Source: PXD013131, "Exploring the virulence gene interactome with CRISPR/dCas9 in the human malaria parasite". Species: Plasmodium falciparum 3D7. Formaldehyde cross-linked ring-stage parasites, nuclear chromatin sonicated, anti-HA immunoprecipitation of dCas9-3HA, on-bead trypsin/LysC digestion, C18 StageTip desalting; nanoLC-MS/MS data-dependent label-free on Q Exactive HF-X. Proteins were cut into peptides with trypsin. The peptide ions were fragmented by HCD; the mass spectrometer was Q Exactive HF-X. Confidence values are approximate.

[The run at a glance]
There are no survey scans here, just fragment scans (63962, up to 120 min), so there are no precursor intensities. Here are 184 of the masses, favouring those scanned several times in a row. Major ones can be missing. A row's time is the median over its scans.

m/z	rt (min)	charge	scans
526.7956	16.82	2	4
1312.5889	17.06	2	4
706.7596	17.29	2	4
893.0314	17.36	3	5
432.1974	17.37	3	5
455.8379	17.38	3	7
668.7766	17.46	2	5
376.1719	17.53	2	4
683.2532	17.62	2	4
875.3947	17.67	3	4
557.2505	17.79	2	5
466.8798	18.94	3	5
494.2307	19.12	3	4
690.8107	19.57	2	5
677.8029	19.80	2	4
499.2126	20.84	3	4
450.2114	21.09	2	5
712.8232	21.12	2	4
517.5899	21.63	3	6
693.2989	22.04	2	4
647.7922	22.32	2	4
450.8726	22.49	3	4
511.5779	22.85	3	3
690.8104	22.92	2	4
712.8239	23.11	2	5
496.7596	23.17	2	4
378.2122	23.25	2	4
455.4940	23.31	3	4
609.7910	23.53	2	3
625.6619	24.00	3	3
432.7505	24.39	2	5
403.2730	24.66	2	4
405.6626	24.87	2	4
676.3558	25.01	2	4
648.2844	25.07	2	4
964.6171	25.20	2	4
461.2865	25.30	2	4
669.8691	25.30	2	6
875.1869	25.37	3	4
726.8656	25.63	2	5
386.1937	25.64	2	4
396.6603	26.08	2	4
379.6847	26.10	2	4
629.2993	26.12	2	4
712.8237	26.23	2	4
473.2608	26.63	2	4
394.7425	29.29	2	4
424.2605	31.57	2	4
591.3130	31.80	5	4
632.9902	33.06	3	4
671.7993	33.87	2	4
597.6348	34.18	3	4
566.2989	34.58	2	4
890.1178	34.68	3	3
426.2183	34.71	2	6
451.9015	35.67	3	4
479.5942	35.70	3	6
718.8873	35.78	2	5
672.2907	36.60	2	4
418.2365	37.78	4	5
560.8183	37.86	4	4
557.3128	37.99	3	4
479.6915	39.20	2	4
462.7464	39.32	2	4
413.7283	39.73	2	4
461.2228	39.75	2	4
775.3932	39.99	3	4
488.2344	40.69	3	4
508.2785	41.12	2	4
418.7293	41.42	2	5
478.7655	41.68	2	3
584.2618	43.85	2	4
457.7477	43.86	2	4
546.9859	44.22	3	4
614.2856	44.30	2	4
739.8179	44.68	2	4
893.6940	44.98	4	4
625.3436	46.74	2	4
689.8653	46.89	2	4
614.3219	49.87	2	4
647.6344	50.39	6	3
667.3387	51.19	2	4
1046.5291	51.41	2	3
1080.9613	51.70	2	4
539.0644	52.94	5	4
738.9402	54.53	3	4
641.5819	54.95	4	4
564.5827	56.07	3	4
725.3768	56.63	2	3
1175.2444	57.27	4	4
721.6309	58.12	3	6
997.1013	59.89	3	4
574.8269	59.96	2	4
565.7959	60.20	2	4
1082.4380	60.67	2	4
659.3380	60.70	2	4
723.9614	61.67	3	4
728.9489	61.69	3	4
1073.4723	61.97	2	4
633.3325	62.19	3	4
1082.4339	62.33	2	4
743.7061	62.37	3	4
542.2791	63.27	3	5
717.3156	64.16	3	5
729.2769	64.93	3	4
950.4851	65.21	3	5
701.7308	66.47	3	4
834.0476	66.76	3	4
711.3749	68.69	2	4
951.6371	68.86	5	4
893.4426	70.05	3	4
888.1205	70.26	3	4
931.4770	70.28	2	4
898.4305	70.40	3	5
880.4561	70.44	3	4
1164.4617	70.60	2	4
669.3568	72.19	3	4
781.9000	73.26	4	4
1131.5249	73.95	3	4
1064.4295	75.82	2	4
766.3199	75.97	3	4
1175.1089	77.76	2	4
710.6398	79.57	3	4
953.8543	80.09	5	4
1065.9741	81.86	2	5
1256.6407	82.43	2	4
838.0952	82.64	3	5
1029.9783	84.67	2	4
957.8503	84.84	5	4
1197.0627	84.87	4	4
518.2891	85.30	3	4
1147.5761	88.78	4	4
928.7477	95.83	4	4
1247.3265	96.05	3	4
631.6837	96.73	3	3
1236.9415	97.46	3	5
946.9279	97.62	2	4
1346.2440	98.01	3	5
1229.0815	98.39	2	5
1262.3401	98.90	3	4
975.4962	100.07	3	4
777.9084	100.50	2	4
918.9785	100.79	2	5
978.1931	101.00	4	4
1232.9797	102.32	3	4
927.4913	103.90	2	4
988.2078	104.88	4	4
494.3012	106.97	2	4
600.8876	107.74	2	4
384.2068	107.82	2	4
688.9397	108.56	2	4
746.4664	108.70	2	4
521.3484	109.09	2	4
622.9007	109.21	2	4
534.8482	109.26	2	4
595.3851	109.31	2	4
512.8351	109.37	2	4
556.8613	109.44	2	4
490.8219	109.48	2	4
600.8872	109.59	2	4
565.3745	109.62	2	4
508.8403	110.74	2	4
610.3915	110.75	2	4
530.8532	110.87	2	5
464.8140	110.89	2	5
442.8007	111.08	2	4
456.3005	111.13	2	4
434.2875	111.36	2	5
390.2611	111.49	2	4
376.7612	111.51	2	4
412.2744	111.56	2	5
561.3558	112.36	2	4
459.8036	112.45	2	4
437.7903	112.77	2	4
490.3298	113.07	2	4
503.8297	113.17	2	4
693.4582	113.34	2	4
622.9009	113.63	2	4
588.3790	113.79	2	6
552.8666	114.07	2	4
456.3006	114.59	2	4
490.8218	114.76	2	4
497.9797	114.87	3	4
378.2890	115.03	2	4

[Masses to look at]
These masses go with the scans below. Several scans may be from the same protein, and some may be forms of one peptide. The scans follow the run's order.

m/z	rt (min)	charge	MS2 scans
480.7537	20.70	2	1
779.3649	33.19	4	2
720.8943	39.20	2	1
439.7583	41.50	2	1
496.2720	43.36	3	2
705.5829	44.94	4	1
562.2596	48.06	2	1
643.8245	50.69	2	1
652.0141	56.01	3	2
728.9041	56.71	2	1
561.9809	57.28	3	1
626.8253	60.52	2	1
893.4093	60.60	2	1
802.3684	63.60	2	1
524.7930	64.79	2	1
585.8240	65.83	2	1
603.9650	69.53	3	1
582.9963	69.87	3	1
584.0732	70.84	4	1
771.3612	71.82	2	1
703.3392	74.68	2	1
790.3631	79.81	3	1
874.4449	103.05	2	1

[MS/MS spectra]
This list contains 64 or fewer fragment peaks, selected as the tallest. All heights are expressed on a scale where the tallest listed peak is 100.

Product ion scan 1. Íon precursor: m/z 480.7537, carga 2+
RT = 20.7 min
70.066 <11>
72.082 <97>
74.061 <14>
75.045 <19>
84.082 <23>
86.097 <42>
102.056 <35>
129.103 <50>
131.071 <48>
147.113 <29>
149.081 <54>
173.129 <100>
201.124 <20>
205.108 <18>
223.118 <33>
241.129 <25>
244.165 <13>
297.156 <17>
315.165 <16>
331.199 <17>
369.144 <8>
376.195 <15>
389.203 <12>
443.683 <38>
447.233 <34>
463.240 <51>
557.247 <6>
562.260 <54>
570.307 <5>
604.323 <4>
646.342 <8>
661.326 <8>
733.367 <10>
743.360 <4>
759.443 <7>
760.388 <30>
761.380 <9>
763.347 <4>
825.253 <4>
Ranked matches:
1) TVNSEVSPK | 99%
From: Early transcribed membrane protein 10.2 (PF3D7_1033200, Q8IJ76)
Identified fragments: 70.07 = immonium P, 72.08 = immonium V, 74.06 = a1, 84.08 = immonium K-17, 102.06 = immonium E, 129.10 = y1-18, 147.11 = y1, 173.13 = a2, 201.12 = b2, 244.17 = y2, 297.16 = b3-18, 315.17 = b3, 331.20 = y3, 646.34 = y6, 743.36 = y7-17, 760.39 = y7

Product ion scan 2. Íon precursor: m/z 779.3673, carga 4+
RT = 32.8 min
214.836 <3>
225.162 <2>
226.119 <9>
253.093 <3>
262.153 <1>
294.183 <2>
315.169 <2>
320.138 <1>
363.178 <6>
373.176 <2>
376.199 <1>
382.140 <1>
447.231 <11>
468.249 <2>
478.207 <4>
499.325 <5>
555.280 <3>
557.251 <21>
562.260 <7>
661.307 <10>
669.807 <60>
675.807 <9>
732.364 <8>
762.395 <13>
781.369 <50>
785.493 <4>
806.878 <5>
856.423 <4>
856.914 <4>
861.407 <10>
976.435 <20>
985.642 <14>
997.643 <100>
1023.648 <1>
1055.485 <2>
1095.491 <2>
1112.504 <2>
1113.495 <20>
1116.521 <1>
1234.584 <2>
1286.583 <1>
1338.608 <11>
Ranked matches:
1) NSYNNRPSTSIHSATVVSSGGNNNTSSSFK | 60%
2) another sequence or form | 40%
From: NTF2 domain-containing protein (PF3D7_1423700, Q8ILL5), if the peptide is right
Identified fragments: 294.18 = y2, 468.25 = y4, 555.28 = y5, 806.88 = b15-18^2+, 856.42 = b16-18^2+, 856.91 = b16-17^2+, 1055.49 = y10, 1095.49 = y11-17, 1112.50 = y11, 1234.58 = b11, 1286.58 = y13

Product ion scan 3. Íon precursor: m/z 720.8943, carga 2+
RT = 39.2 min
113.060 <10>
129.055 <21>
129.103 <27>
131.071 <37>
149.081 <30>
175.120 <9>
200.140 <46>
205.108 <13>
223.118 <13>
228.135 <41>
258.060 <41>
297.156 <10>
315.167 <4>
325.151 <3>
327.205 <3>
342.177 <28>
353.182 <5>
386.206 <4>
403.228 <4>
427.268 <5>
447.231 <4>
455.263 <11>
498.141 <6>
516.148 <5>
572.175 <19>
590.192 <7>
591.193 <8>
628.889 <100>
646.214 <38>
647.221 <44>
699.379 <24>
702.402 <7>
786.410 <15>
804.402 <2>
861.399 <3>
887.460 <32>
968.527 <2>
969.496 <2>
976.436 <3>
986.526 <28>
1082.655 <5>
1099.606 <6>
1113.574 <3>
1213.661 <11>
Ranked matches:
1) NINIVTSPAQQQK | 99%
From: Ras-related protein Rab-5B (RAB5b, Q76NM7)
Identified fragments: 129.10 = y1-18, 200.14 = a2, 228.14 = b2, 297.16 = internal PAQ, 325.15 = b3-17, 327.21 = internal NIV, 342.18 = b3, 386.21 = y3-17, 403.23 = y3, 427.27 = a4, 455.26 = b4, 699.38 = y6, 786.41 = y7, 887.46 = y8, 969.50 = y9-17, 986.53 = y9, 1099.61 = y10, 1213.66 = y11

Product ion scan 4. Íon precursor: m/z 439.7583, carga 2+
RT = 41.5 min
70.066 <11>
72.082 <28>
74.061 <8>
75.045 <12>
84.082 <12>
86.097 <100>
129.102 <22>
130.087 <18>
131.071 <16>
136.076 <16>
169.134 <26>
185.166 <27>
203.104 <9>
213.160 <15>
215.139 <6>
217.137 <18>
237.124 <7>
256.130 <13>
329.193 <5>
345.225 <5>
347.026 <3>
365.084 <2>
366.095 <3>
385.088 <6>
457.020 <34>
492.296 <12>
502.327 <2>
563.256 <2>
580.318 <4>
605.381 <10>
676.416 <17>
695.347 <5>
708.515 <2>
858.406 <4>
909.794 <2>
Ranked matches:
1) TTALFVAR | 85%
2) another sequence or form | 15%
From: Splicing factor 3A subunit 1, putative (PF3D7_1474500, Q8IK93)
Identified fragments: 72.08 = immonium V, 74.06 = a1, 86.10 = immonium L/I, 203.10 = b2, 256.13 = b3-18, 345.23 = y3, 492.30 = y4, 605.38 = y5, 676.42 = y6

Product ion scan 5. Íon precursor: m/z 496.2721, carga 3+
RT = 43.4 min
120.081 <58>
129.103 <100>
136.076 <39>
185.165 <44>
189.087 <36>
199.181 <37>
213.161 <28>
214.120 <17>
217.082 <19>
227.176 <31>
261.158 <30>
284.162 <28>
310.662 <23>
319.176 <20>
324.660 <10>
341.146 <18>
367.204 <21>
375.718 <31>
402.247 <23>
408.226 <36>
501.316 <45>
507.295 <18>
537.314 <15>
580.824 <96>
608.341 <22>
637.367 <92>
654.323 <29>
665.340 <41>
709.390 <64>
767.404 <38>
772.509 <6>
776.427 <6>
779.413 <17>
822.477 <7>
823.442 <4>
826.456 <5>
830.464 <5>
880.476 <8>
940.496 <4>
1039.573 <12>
Ranked matches:
1) DKHGNLITTVFNK | 99%
From: Uncharacterized protein (PF3D7_0725400, Q8IBJ7)
Identified fragments: 120.08 = immonium F, 129.10 = y1-18, 261.16 = y2, 324.66 = b6-17^2+, 408.23 = y3, 507.30 = y4, 608.34 = y5, 665.34 = b6, 709.39 = y6, 822.48 = y7

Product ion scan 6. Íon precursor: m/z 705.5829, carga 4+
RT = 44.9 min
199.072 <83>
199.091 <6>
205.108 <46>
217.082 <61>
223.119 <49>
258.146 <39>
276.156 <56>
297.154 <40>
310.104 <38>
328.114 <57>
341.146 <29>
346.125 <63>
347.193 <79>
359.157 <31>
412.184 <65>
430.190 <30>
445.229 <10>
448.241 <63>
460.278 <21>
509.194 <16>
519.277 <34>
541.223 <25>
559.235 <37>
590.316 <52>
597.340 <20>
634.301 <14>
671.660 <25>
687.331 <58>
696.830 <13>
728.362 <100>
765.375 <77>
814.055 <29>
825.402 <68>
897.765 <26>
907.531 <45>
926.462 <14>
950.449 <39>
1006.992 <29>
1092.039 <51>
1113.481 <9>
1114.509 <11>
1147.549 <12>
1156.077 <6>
Ranked matches:
1) (ac)-SSEYQGLLNSKDREDESNGAHLAEK | 99%
From: COPI associated protein (PF3D7_1409400, Q8IM01)
Identified fragments: 199.07 = b2-18, 217.08 = b2, 258.15 = y2-18, 276.16 = y2, 328.11 = b3-18, 346.13 = b3, 347.19 = y3, 460.28 = y4, 509.19 = b4, 597.34 = y5, 671.66 = y18^3+, 728.36 = y20^3+, 825.40 = b14^2+, 926.46 = y9, 950.45 = y17^2+, 1006.99 = y18^2+, 1092.04 = y20^2+, 1147.55 = y21-17^2+, 1156.08 = y21^2+

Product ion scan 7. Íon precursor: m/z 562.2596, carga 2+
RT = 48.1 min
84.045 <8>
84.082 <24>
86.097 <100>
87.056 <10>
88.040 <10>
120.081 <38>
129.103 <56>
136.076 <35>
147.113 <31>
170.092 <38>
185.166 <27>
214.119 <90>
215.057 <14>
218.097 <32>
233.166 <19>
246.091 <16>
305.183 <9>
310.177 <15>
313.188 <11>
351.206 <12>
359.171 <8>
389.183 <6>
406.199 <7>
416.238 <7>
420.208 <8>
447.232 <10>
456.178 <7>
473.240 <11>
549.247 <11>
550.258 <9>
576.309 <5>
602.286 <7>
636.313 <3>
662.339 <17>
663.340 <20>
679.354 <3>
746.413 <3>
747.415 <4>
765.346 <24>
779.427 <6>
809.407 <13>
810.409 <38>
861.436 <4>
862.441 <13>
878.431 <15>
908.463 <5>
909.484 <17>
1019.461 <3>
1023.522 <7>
Ranked matches:
1) NMIYEYYK | 99%
From: NTF2 domain-containing protein (PF3D7_1423700, Q8ILL5)
Identified fragments: 84.05 = immonium E-18, 84.08 = immonium K-17, 86.10 = immonium L/I, 87.06 = a1, 129.10 = y1-18, 136.08 = immonium Y, 147.11 = y1, 218.10 = a2, 246.09 = b2, 310.18 = y2, 359.17 = b3, 406.20 = internal IYE, 456.18 = internal YEY, 473.24 = y3, 602.29 = y4, 765.35 = y5, 878.43 = y6

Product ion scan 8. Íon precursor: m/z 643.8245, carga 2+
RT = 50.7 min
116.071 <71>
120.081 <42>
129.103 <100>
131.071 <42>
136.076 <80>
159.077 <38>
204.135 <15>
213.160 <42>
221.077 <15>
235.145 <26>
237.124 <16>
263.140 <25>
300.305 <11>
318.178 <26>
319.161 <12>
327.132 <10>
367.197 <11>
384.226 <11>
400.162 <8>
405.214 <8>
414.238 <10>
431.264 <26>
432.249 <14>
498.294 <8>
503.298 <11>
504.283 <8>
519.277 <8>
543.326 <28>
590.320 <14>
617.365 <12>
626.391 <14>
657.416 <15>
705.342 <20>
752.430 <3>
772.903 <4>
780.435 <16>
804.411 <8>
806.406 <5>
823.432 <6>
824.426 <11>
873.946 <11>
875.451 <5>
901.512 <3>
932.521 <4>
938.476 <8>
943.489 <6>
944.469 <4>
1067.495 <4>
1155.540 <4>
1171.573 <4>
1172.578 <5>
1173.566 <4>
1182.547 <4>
Ranked matches:
1) FKEVLYYNNP | 99%
From: Ras-related protein Rab-5B (RAB5b, Q76NM7)
Identified fragments: 116.07 = y1, 120.08 = immonium F, 136.08 = immonium Y, 327.13 = y3-17, 405.21 = b3, 504.28 = b4, 617.37 = b5, 780.44 = b6, 943.49 = b7, 1171.57 = b9, 1172.58 = b9 iso1

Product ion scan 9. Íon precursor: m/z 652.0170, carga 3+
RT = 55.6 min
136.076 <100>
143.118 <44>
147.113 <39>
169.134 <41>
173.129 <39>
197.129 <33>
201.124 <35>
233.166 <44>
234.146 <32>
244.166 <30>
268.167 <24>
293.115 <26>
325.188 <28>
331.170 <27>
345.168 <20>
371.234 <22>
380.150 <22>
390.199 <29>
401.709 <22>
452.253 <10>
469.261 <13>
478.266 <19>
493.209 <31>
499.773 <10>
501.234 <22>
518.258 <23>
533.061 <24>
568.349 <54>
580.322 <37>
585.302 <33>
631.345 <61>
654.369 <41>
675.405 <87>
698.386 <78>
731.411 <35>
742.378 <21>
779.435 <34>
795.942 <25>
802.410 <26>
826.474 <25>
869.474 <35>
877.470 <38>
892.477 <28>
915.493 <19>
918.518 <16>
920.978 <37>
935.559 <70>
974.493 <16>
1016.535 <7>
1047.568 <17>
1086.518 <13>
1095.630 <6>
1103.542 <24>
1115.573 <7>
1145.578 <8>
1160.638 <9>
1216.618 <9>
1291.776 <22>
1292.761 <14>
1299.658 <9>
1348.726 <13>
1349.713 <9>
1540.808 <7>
Ranked matches:
1) LSYEISTLEKDVDKVSK | 99%
From: Heat shock protein 101 (PF3D7_1116800, Q8IIJ8)
Identified fragments: 136.08 = immonium Y, 147.11 = y1, 173.13 = a2, 201.12 = b2, 234.15 = y2, 631.35 = y11^2+, 675.41 = y6, 731.41 = y13^2+, 795.94 = y14^2+, 802.41 = b14-18^2+, 877.47 = y15^2+, 918.52 = y8, 920.98 = y16^2+, 1047.57 = y9, 1160.64 = y10, 1348.73 = y12

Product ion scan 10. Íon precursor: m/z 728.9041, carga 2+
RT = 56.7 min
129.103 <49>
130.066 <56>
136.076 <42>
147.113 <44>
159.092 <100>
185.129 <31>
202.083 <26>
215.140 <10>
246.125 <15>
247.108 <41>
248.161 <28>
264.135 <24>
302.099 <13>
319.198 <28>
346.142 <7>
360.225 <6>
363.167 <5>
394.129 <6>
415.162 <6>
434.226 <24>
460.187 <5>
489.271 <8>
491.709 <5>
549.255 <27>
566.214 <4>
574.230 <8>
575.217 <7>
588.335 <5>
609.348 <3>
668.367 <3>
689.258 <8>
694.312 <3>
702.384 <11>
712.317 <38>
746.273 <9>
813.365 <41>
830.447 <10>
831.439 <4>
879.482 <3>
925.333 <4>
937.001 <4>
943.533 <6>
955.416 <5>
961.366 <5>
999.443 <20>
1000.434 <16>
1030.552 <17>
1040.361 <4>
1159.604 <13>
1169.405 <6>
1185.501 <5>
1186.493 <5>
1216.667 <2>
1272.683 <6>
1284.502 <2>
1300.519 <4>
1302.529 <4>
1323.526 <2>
Ranked matches:
1) AIIESIQNVENVK | 99%
From: Serine/threonine-protein phosphatase (PF3D7_1423300, Q8ILL9)
Identified fragments: 129.10 = y1-18, 147.11 = y1, 185.13 = b2, 360.23 = y3, 489.27 = y4, 588.34 = y5, 702.38 = y6, 830.45 = y7, 943.53 = y8, 1030.55 = y9, 1159.60 = y10, 1272.68 = y11

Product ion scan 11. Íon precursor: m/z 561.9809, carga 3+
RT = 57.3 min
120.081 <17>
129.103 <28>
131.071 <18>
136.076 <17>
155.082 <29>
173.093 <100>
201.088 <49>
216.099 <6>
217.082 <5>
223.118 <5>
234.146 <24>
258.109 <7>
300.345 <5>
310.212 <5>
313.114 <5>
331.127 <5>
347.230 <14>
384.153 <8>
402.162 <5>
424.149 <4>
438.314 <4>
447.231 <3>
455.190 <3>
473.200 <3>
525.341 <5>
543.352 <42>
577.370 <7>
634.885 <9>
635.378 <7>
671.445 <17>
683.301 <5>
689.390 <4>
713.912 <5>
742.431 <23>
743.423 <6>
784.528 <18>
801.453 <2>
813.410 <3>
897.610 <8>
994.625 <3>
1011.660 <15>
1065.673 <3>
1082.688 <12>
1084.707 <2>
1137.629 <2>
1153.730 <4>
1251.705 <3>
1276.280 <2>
Ranked matches:
1) AEGGTDAANLLKPVLSK | 99%
From: Heat shock protein 101 (PF3D7_1116800, Q8IIJ8)
Identified fragments: 129.10 = y1-18, 173.09 = a2, 201.09 = b2, 216.10 = internal GGT, 217.08 = internal TD, 234.15 = y2, 258.11 = b3, 310.21 = internal PVL, 331.13 = internal GGTD, 347.23 = y3, 525.34 = y5-18, 543.35 = y5, 577.37 = y11^2+, 634.89 = y12^2+, 671.45 = y6, 713.91 = y14^2+, 742.43 = y15^2+, 784.53 = y7, 897.61 = y8, 994.63 = y9-17, 1011.66 = y9, 1065.67 = y10-17, 1082.69 = y10, 1153.73 = y11

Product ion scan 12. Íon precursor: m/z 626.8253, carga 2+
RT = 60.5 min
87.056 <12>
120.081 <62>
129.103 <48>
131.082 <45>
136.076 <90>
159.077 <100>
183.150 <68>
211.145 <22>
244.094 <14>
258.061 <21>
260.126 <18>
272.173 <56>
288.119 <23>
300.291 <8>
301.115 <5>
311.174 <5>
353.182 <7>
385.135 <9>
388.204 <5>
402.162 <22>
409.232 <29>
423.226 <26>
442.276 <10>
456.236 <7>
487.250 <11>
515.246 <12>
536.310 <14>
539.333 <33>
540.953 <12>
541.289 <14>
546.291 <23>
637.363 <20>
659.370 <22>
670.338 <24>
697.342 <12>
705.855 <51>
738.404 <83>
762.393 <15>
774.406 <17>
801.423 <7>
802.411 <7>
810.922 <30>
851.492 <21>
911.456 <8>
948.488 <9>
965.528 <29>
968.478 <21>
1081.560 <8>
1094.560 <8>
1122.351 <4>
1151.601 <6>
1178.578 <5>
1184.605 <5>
Ranked matches:
1) TGENITTLFEK | 99%
From: Ras-related protein Rab-5B (RAB5b, Q76NM7)
Identified fragments: 87.06 = immonium N, 120.08 = immonium F, 129.10 = y1-18, 131.08 = a2, 159.08 = b2, 244.09 = internal EN, 260.13 = a3, 288.12 = b3, 301.12 = internal GEN, 385.14 = b4-17, 402.16 = b4, 423.23 = y3, 487.25 = a5, 515.25 = b5, 536.31 = y4, 637.36 = y5, 738.40 = y6, 851.49 = y7, 948.49 = y8-17, 965.53 = y8, 1094.56 = y9, 1151.60 = y10

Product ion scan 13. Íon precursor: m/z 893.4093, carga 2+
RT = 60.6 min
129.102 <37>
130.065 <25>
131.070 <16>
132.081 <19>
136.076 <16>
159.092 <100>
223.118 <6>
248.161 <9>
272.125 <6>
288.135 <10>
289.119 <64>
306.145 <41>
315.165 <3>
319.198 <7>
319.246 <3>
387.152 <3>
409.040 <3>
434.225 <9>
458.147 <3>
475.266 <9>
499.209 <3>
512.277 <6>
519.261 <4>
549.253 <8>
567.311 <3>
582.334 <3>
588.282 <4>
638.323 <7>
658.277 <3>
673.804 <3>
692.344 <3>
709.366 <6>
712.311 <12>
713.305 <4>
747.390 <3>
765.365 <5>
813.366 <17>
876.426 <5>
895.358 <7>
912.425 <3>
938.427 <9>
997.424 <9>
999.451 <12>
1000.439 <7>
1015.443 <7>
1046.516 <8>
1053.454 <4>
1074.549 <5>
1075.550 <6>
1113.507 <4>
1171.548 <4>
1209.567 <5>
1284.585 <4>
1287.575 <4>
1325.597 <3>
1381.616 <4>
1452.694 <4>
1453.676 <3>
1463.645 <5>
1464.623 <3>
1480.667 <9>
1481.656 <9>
Ranked matches: no peptide assigned

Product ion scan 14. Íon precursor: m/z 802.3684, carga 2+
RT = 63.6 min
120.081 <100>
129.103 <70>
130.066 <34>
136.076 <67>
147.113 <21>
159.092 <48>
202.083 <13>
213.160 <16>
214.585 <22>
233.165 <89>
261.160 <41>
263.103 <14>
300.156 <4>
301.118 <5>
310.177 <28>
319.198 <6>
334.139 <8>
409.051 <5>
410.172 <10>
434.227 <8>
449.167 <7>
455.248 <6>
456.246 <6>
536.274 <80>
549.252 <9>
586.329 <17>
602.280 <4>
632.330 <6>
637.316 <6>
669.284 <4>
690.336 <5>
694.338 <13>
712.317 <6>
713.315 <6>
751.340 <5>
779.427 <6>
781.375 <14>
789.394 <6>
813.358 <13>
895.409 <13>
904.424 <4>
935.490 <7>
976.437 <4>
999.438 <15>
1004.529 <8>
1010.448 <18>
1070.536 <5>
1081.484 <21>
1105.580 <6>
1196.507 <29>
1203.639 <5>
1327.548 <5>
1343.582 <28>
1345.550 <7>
Ranked matches:
1) LFFDADNSGTPEYK | 99%
From: Heat shock protein 101 (PF3D7_1116800, Q8IIJ8)
Identified fragments: 120.08 = immonium F, 129.10 = y1-18, 136.08 = immonium Y, 147.11 = y1, 202.08 = internal NS, 233.17 = a2, 261.16 = b2, 263.10 = internal FD, 310.18 = y2, 334.14 = internal FDA, 410.17 = internal FFD, 449.17 = internal FDAD, 536.27 = y4, 637.32 = y5, 694.34 = y6, 781.38 = y7, 895.41 = y8, 1010.45 = y9, 1081.48 = y10, 1196.51 = y11, 1343.58 = y12

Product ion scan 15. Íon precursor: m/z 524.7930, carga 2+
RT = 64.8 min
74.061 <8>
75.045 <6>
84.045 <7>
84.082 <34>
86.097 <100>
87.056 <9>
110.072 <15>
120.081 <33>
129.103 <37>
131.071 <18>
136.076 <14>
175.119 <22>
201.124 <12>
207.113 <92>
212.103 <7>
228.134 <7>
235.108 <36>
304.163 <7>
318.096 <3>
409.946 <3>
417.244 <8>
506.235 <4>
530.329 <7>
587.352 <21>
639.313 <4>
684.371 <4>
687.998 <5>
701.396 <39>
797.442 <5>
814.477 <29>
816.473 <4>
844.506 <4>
Ranked matches:
1) SFLNGLIER | 99%
From: Splicing factor 3A subunit 1, putative (PF3D7_1474500, Q8IK93)
Identified fragments: 84.05 = immonium E-18, 86.10 = immonium L/I, 87.06 = immonium N, 120.08 = immonium F, 175.12 = y1, 207.11 = a2, 228.13 = internal LN, 235.11 = b2, 304.16 = y2, 417.24 = y3, 530.33 = y4, 587.35 = y5, 684.37 = y6-17, 701.40 = y6, 797.44 = y7-17, 814.48 = y7

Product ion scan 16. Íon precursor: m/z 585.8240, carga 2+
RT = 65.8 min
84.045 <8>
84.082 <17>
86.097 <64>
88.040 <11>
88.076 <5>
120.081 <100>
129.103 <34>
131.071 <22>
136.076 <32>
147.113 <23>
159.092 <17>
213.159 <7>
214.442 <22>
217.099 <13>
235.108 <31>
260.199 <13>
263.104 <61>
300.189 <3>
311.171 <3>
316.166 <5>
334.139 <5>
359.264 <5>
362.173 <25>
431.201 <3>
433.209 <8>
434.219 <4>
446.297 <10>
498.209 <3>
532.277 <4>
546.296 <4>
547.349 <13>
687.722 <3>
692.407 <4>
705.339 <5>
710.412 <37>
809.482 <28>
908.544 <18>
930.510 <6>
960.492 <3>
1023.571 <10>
Ranked matches:
1) FDVVYTSVLK | 99%
From: Phosphoglycerate mutase (PF3D7_1120100, Q8IIG6)
Identified fragments: 84.08 = immonium K-17, 86.10 = immonium L/I, 88.04 = immonium D, 120.08 = immonium F, 129.10 = y1-18, 136.08 = immonium Y, 147.11 = y1, 213.16 = internal VL, 235.11 = a2, 260.20 = y2, 263.10 = b2, 359.26 = y3, 362.17 = b3, 446.30 = y4, 547.35 = y5, 692.41 = y6-18, 710.41 = y6, 809.48 = y7, 908.54 = y8, 1023.57 = y9

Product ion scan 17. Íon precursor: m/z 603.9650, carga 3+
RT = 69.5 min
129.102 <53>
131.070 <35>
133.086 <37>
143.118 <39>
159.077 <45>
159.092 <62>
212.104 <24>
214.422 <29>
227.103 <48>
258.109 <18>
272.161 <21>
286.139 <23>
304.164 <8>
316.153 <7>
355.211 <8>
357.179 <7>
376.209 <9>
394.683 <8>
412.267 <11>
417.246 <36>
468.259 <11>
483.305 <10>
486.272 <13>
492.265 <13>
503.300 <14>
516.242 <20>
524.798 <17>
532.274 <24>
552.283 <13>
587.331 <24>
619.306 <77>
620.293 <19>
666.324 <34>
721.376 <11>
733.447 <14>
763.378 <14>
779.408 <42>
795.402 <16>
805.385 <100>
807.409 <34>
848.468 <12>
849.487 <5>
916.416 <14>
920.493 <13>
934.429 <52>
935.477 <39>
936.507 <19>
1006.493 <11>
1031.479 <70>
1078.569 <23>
Ranked matches:
1) FEKFNIPEWSDIER | 99%
From: Glideosome-associated protein 40, putative (PF3D7_0515700, Q8I3V1)
Identified fragments: 159.09 = immonium W, 227.10 = internal PE, 304.16 = y2, 316.15 = internal SDI, 394.68 = y6-17^2+, 417.25 = y3, 503.30 = internal KFNI, 516.24 = y8^2+, 532.27 = y4, 552.28 = b4, 619.31 = y5, 666.32 = b5, 779.41 = b6, 805.39 = y6, 916.42 = y7-18, 934.43 = y7, 1031.48 = y8

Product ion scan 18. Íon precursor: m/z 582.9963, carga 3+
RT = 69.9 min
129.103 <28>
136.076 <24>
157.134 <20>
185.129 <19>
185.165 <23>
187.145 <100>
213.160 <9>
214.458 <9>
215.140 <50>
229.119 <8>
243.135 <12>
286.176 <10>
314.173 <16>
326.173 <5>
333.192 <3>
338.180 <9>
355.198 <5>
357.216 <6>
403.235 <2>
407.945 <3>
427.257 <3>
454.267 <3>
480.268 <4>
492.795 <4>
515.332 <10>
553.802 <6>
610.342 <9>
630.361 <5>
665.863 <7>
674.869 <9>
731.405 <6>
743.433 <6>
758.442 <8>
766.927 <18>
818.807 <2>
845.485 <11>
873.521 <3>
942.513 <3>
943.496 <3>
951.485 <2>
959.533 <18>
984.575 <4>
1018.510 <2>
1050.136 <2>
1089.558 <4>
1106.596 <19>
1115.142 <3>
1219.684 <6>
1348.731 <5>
Ranked matches:
1) TLAIELFNSKDNLIR | 99%
From: Heat shock protein 101 (PF3D7_1116800, Q8IIJ8)
Identified fragments: 157.13 = internal LA-28, 185.13 = internal LA, 187.15 = a2, 215.14 = b2, 243.14 = internal IE, 286.18 = b3, 314.17 = internal AIE, 427.26 = internal LAIE, 480.27 = y8^2+, 515.33 = y4, 553.80 = y9^2+, 610.34 = y10^2+, 630.36 = y5, 665.86 = y11-18^2+, 674.87 = y11^2+, 731.41 = y12^2+, 758.44 = y6, 766.93 = y13^2+, 845.49 = y7, 942.51 = y8-17, 959.53 = y8, 1089.56 = y9-17, 1106.60 = y9, 1219.68 = y10, 1348.73 = y11

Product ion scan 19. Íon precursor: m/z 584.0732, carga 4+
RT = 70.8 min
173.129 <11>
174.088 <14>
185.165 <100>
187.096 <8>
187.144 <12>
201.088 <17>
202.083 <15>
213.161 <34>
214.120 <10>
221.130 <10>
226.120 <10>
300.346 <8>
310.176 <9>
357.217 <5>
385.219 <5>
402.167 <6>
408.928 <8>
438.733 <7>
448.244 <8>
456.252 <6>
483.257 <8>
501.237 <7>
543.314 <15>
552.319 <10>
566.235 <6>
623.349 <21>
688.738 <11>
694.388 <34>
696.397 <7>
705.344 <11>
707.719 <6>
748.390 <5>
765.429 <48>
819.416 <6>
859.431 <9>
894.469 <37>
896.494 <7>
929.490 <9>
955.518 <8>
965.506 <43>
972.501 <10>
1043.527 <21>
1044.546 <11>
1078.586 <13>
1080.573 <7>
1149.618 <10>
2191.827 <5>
Ranked matches:
1) IVNSAEVKETLALAEAAANKYK | 90%
From: Heat shock protein 101 (PF3D7_1116800, Q8IIJ8)
Identified fragments: 174.09 = internal NS-28, 185.17 = a2, 201.09 = internal AE, 202.08 = internal NS, 213.16 = b2, 214.12 = internal VN, 310.18 = y2, 385.22 = internal AANK, 438.73 = y8-18^2+, 483.26 = y9^2+, 552.32 = y4, 623.35 = y5, 694.39 = y6, 707.72 = y20^3+, 748.39 = y7-17, 765.43 = y7, 894.47 = y8, 965.51 = y9, 1078.59 = y10, 1149.62 = y11

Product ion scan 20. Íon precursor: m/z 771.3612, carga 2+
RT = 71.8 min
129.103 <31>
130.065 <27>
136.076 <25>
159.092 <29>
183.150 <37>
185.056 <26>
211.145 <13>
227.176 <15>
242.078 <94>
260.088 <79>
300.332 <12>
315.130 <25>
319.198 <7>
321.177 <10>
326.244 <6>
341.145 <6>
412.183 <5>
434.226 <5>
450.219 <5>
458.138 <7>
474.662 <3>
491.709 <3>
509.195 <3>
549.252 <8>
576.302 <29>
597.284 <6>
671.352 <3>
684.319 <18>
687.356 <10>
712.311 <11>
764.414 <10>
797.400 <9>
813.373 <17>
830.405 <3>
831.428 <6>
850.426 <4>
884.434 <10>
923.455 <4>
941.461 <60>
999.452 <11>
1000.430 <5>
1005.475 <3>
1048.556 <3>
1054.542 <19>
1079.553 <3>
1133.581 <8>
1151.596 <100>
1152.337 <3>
Ranked matches:
1) DSGMPLGSLSFESSK | 99%
From: Heat shock protein 101 (PF3D7_1116800, Q8IIJ8)
Identified fragments: 129.10 = y1-18, 183.15 = internal PL-28, 185.06 = b2-18, 211.15 = internal PL, 242.08 = b3-18, 260.09 = b3, 321.18 = y3, 450.22 = y4, 576.30 = y11^2+, 597.28 = y5, 684.32 = y6, 797.40 = y7, 884.43 = y8, 923.46 = y9-18, 941.46 = y9, 1054.54 = y10, 1133.58 = y11-18, 1151.60 = y11

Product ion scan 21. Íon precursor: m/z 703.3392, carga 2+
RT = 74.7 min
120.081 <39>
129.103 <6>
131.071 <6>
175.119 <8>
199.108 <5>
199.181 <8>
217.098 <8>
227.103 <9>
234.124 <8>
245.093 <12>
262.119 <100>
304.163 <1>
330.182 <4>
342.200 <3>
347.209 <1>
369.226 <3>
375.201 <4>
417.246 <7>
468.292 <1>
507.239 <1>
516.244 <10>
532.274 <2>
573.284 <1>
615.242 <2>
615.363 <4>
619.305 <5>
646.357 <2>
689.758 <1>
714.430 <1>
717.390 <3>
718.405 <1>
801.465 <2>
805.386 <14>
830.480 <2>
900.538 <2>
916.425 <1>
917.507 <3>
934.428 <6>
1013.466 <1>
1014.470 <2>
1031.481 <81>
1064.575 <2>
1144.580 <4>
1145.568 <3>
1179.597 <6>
Against scan 17, this peptide measures about 404.21 Da lighter. Recurring here: that scan's y2, y3, y4, y5, y6, y7, y8 and y8^2+. Shifted by that mass: scan 17's b5 to 262.12 (b2 here), b6 to 375.20 (b3 here).
Ranked matches:
1) FNIPEWSDIER | 99%
From: Glideosome-associated protein 40, putative (PF3D7_0515700, Q8I3V1)
Identified fragments: 120.08 = immonium F, 175.12 = y1, 199.11 = internal PE-28, 227.10 = internal PE, 234.12 = a2, 245.09 = b2-17, 262.12 = b2, 304.16 = y2, 347.21 = a3, 375.20 = b3, 417.25 = y3, 507.24 = y8-18^2+, 516.24 = y8^2+, 532.27 = y4, 615.24 = internal PEWSD, 619.31 = y5, 805.39 = y6, 916.43 = y7-18, 934.43 = y7, 1013.47 = y8-18, 1014.47 = y8-18 iso1, 1031.48 = y8

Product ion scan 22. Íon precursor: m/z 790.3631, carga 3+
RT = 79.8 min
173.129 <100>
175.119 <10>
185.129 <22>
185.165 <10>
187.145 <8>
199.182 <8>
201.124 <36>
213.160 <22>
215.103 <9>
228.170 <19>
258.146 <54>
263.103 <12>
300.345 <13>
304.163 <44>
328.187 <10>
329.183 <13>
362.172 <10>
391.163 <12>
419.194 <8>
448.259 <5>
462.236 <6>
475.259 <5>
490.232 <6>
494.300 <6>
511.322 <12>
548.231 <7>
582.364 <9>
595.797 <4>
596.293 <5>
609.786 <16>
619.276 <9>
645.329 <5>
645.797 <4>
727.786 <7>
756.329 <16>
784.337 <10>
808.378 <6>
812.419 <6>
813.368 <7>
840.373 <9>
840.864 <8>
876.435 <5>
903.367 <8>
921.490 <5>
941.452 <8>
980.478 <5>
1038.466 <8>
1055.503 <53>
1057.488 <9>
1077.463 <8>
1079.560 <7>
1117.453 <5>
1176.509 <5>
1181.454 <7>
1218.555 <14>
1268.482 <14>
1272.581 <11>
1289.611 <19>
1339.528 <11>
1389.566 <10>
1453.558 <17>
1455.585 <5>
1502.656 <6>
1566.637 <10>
Ranked matches:
1) SLGAFDVLLNASDYM(ox)HAEDER | 99%
From: Glideosome-associated protein 40, putative (PF3D7_0515700, Q8I3V1)
Identified fragments: 173.13 = a2, 175.12 = y1, 185.17 = internal VL-28, 201.12 = b2, 213.16 = internal VL, 215.10 = internal DV, 258.15 = b3, 263.10 = internal FD, 304.16 = y2, 328.19 = internal DVL, 329.18 = b4, 362.17 = internal FDV, 391.16 = internal GAFD, 419.19 = y3, 475.26 = internal FDVL, 548.23 = y4, 619.28 = y5, 756.33 = y6, 808.38 = y14-64^2+, 840.37 = y14^2+, 903.37 = y7, 1117.45 = y9-64, 1181.45 = y9, 1268.48 = y10, 1339.53 = y11, 1389.57 = y12-64, 1453.56 = y12, 1502.66 = y13-64, 1566.64 = y13

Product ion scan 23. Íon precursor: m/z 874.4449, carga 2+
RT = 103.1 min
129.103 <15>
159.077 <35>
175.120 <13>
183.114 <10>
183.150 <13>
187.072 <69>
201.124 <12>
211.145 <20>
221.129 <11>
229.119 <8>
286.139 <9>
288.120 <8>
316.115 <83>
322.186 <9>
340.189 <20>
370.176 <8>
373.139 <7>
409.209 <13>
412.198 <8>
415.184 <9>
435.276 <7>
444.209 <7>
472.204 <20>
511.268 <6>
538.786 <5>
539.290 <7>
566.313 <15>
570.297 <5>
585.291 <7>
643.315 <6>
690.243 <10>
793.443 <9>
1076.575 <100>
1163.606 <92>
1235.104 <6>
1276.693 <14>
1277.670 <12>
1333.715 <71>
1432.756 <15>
Ranked matches:
1) DAEVGLSPWQVMLFR | 99%
From: Prothrombin (F2, P00735, Bos taurus), a common contaminant
Identified fragments: 159.08 = a2, 175.12 = y1, 183.11 = internal LS-18, 187.07 = b2, 201.12 = internal LS, 229.12 = internal EV, 286.14 = internal EVG, 288.12 = a3, 316.12 = b3, 322.19 = y2, 412.20 = internal PWQ, 415.18 = b4, 435.28 = y3, 444.21 = a5, 472.20 = b5, 511.27 = internal PWQV, 538.79 = y8^2+, 539.29 = y8^2+ iso1, 566.31 = y4, 585.29 = b6, 793.44 = y6, 1076.58 = y8, 1163.61 = y9, 1276.69 = y10, 1333.72 = y11

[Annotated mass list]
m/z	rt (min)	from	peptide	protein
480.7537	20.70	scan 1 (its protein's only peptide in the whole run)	TVNSEVSPK	Early transcribed membrane protein 10.2 (Q8IJ76) (rests on one peptide)
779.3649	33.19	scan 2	NSYNNRPSTSIHSATVVSSGGNNNTSSSFK (uncertain)	NTF2 domain-containing protein (Q8ILL5), if the peptide is right
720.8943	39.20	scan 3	NINIVTSPAQQQK	RAB5b
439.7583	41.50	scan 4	TTALFVAR	Splicing factor 3A subunit 1, putative (Q8IK93)
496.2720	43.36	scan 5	DKHGNLITTVFNK	Uncharacterized protein (Q8IBJ7)
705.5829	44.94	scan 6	(ac)-SSEYQGLLNSKDREDESNGAHLAEK	COPI associated protein (Q8IM01)
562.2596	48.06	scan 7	NMIYEYYK	NTF2 domain-containing protein (Q8ILL5)
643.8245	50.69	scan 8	FKEVLYYNNP	RAB5b
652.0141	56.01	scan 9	LSYEISTLEKDVDKVSK	Heat shock protein 101 (Q8IIJ8)
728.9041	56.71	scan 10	AIIESIQNVENVK	Serine/threonine-protein phosphatase (Q8ILL9)
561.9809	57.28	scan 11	AEGGTDAANLLKPVLSK	Heat shock protein 101 (Q8IIJ8)
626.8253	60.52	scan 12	TGENITTLFEK	RAB5b
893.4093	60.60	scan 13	unlabelled	-
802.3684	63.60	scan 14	LFFDADNSGTPEYK	Heat shock protein 101 (Q8IIJ8)
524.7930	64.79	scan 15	SFLNGLIER	Splicing factor 3A subunit 1, putative (Q8IK93)
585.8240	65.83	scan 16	FDVVYTSVLK	Phosphoglycerate mutase (Q8IIG6)
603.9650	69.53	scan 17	FEKFNIPEWSDIER	Glideosome-associated protein 40, putative (Q8I3V1)
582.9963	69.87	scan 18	TLAIELFNSKDNLIR	Heat shock protein 101 (Q8IIJ8)
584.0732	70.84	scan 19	IVNSAEVKETLALAEAAANKYK	Heat shock protein 101 (Q8IIJ8)
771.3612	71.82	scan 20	DSGMPLGSLSFESSK	Heat shock protein 101 (Q8IIJ8)
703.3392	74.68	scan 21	FNIPEWSDIER	Glideosome-associated protein 40, putative (Q8I3V1)
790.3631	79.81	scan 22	SLGAFDVLLNASDYM(ox)HAEDER	Glideosome-associated protein 40, putative (Q8I3V1)
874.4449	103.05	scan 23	DAEVGLSPWQVMLFR	F2 of Bos taurus, a contaminant

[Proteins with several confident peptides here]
- Scans 3, 8 and 12: 3 peptides of Ras-related protein Rab-5B (RAB5b, Q76NM7). These scans cover residues 15-27, 179-189 and 198-207 of its 207 residues.
- Scans 4 and 15: 2 peptides of Splicing factor 3A subunit 1, putative (PF3D7_1474500, Q8IK93). These scans cover residues 187-194 and 198-206 of its 701 residues.
- Scans 9, 11, 14, 18, 19 and 20: 6 peptides of Heat shock protein 101 (PF3D7_1116800, Q8IIJ8). These scans cover residues 112-133, 318-334, 451-467, 576-590, 650-664 and 762-775 of its 906 residues.
- Scans 17, 21 and 22: 3 peptides of Glideosome-associated protein 40, putative (PF3D7_0515700, Q8I3V1). These scans cover residues 3-16 and 315-335 of its 456 residues.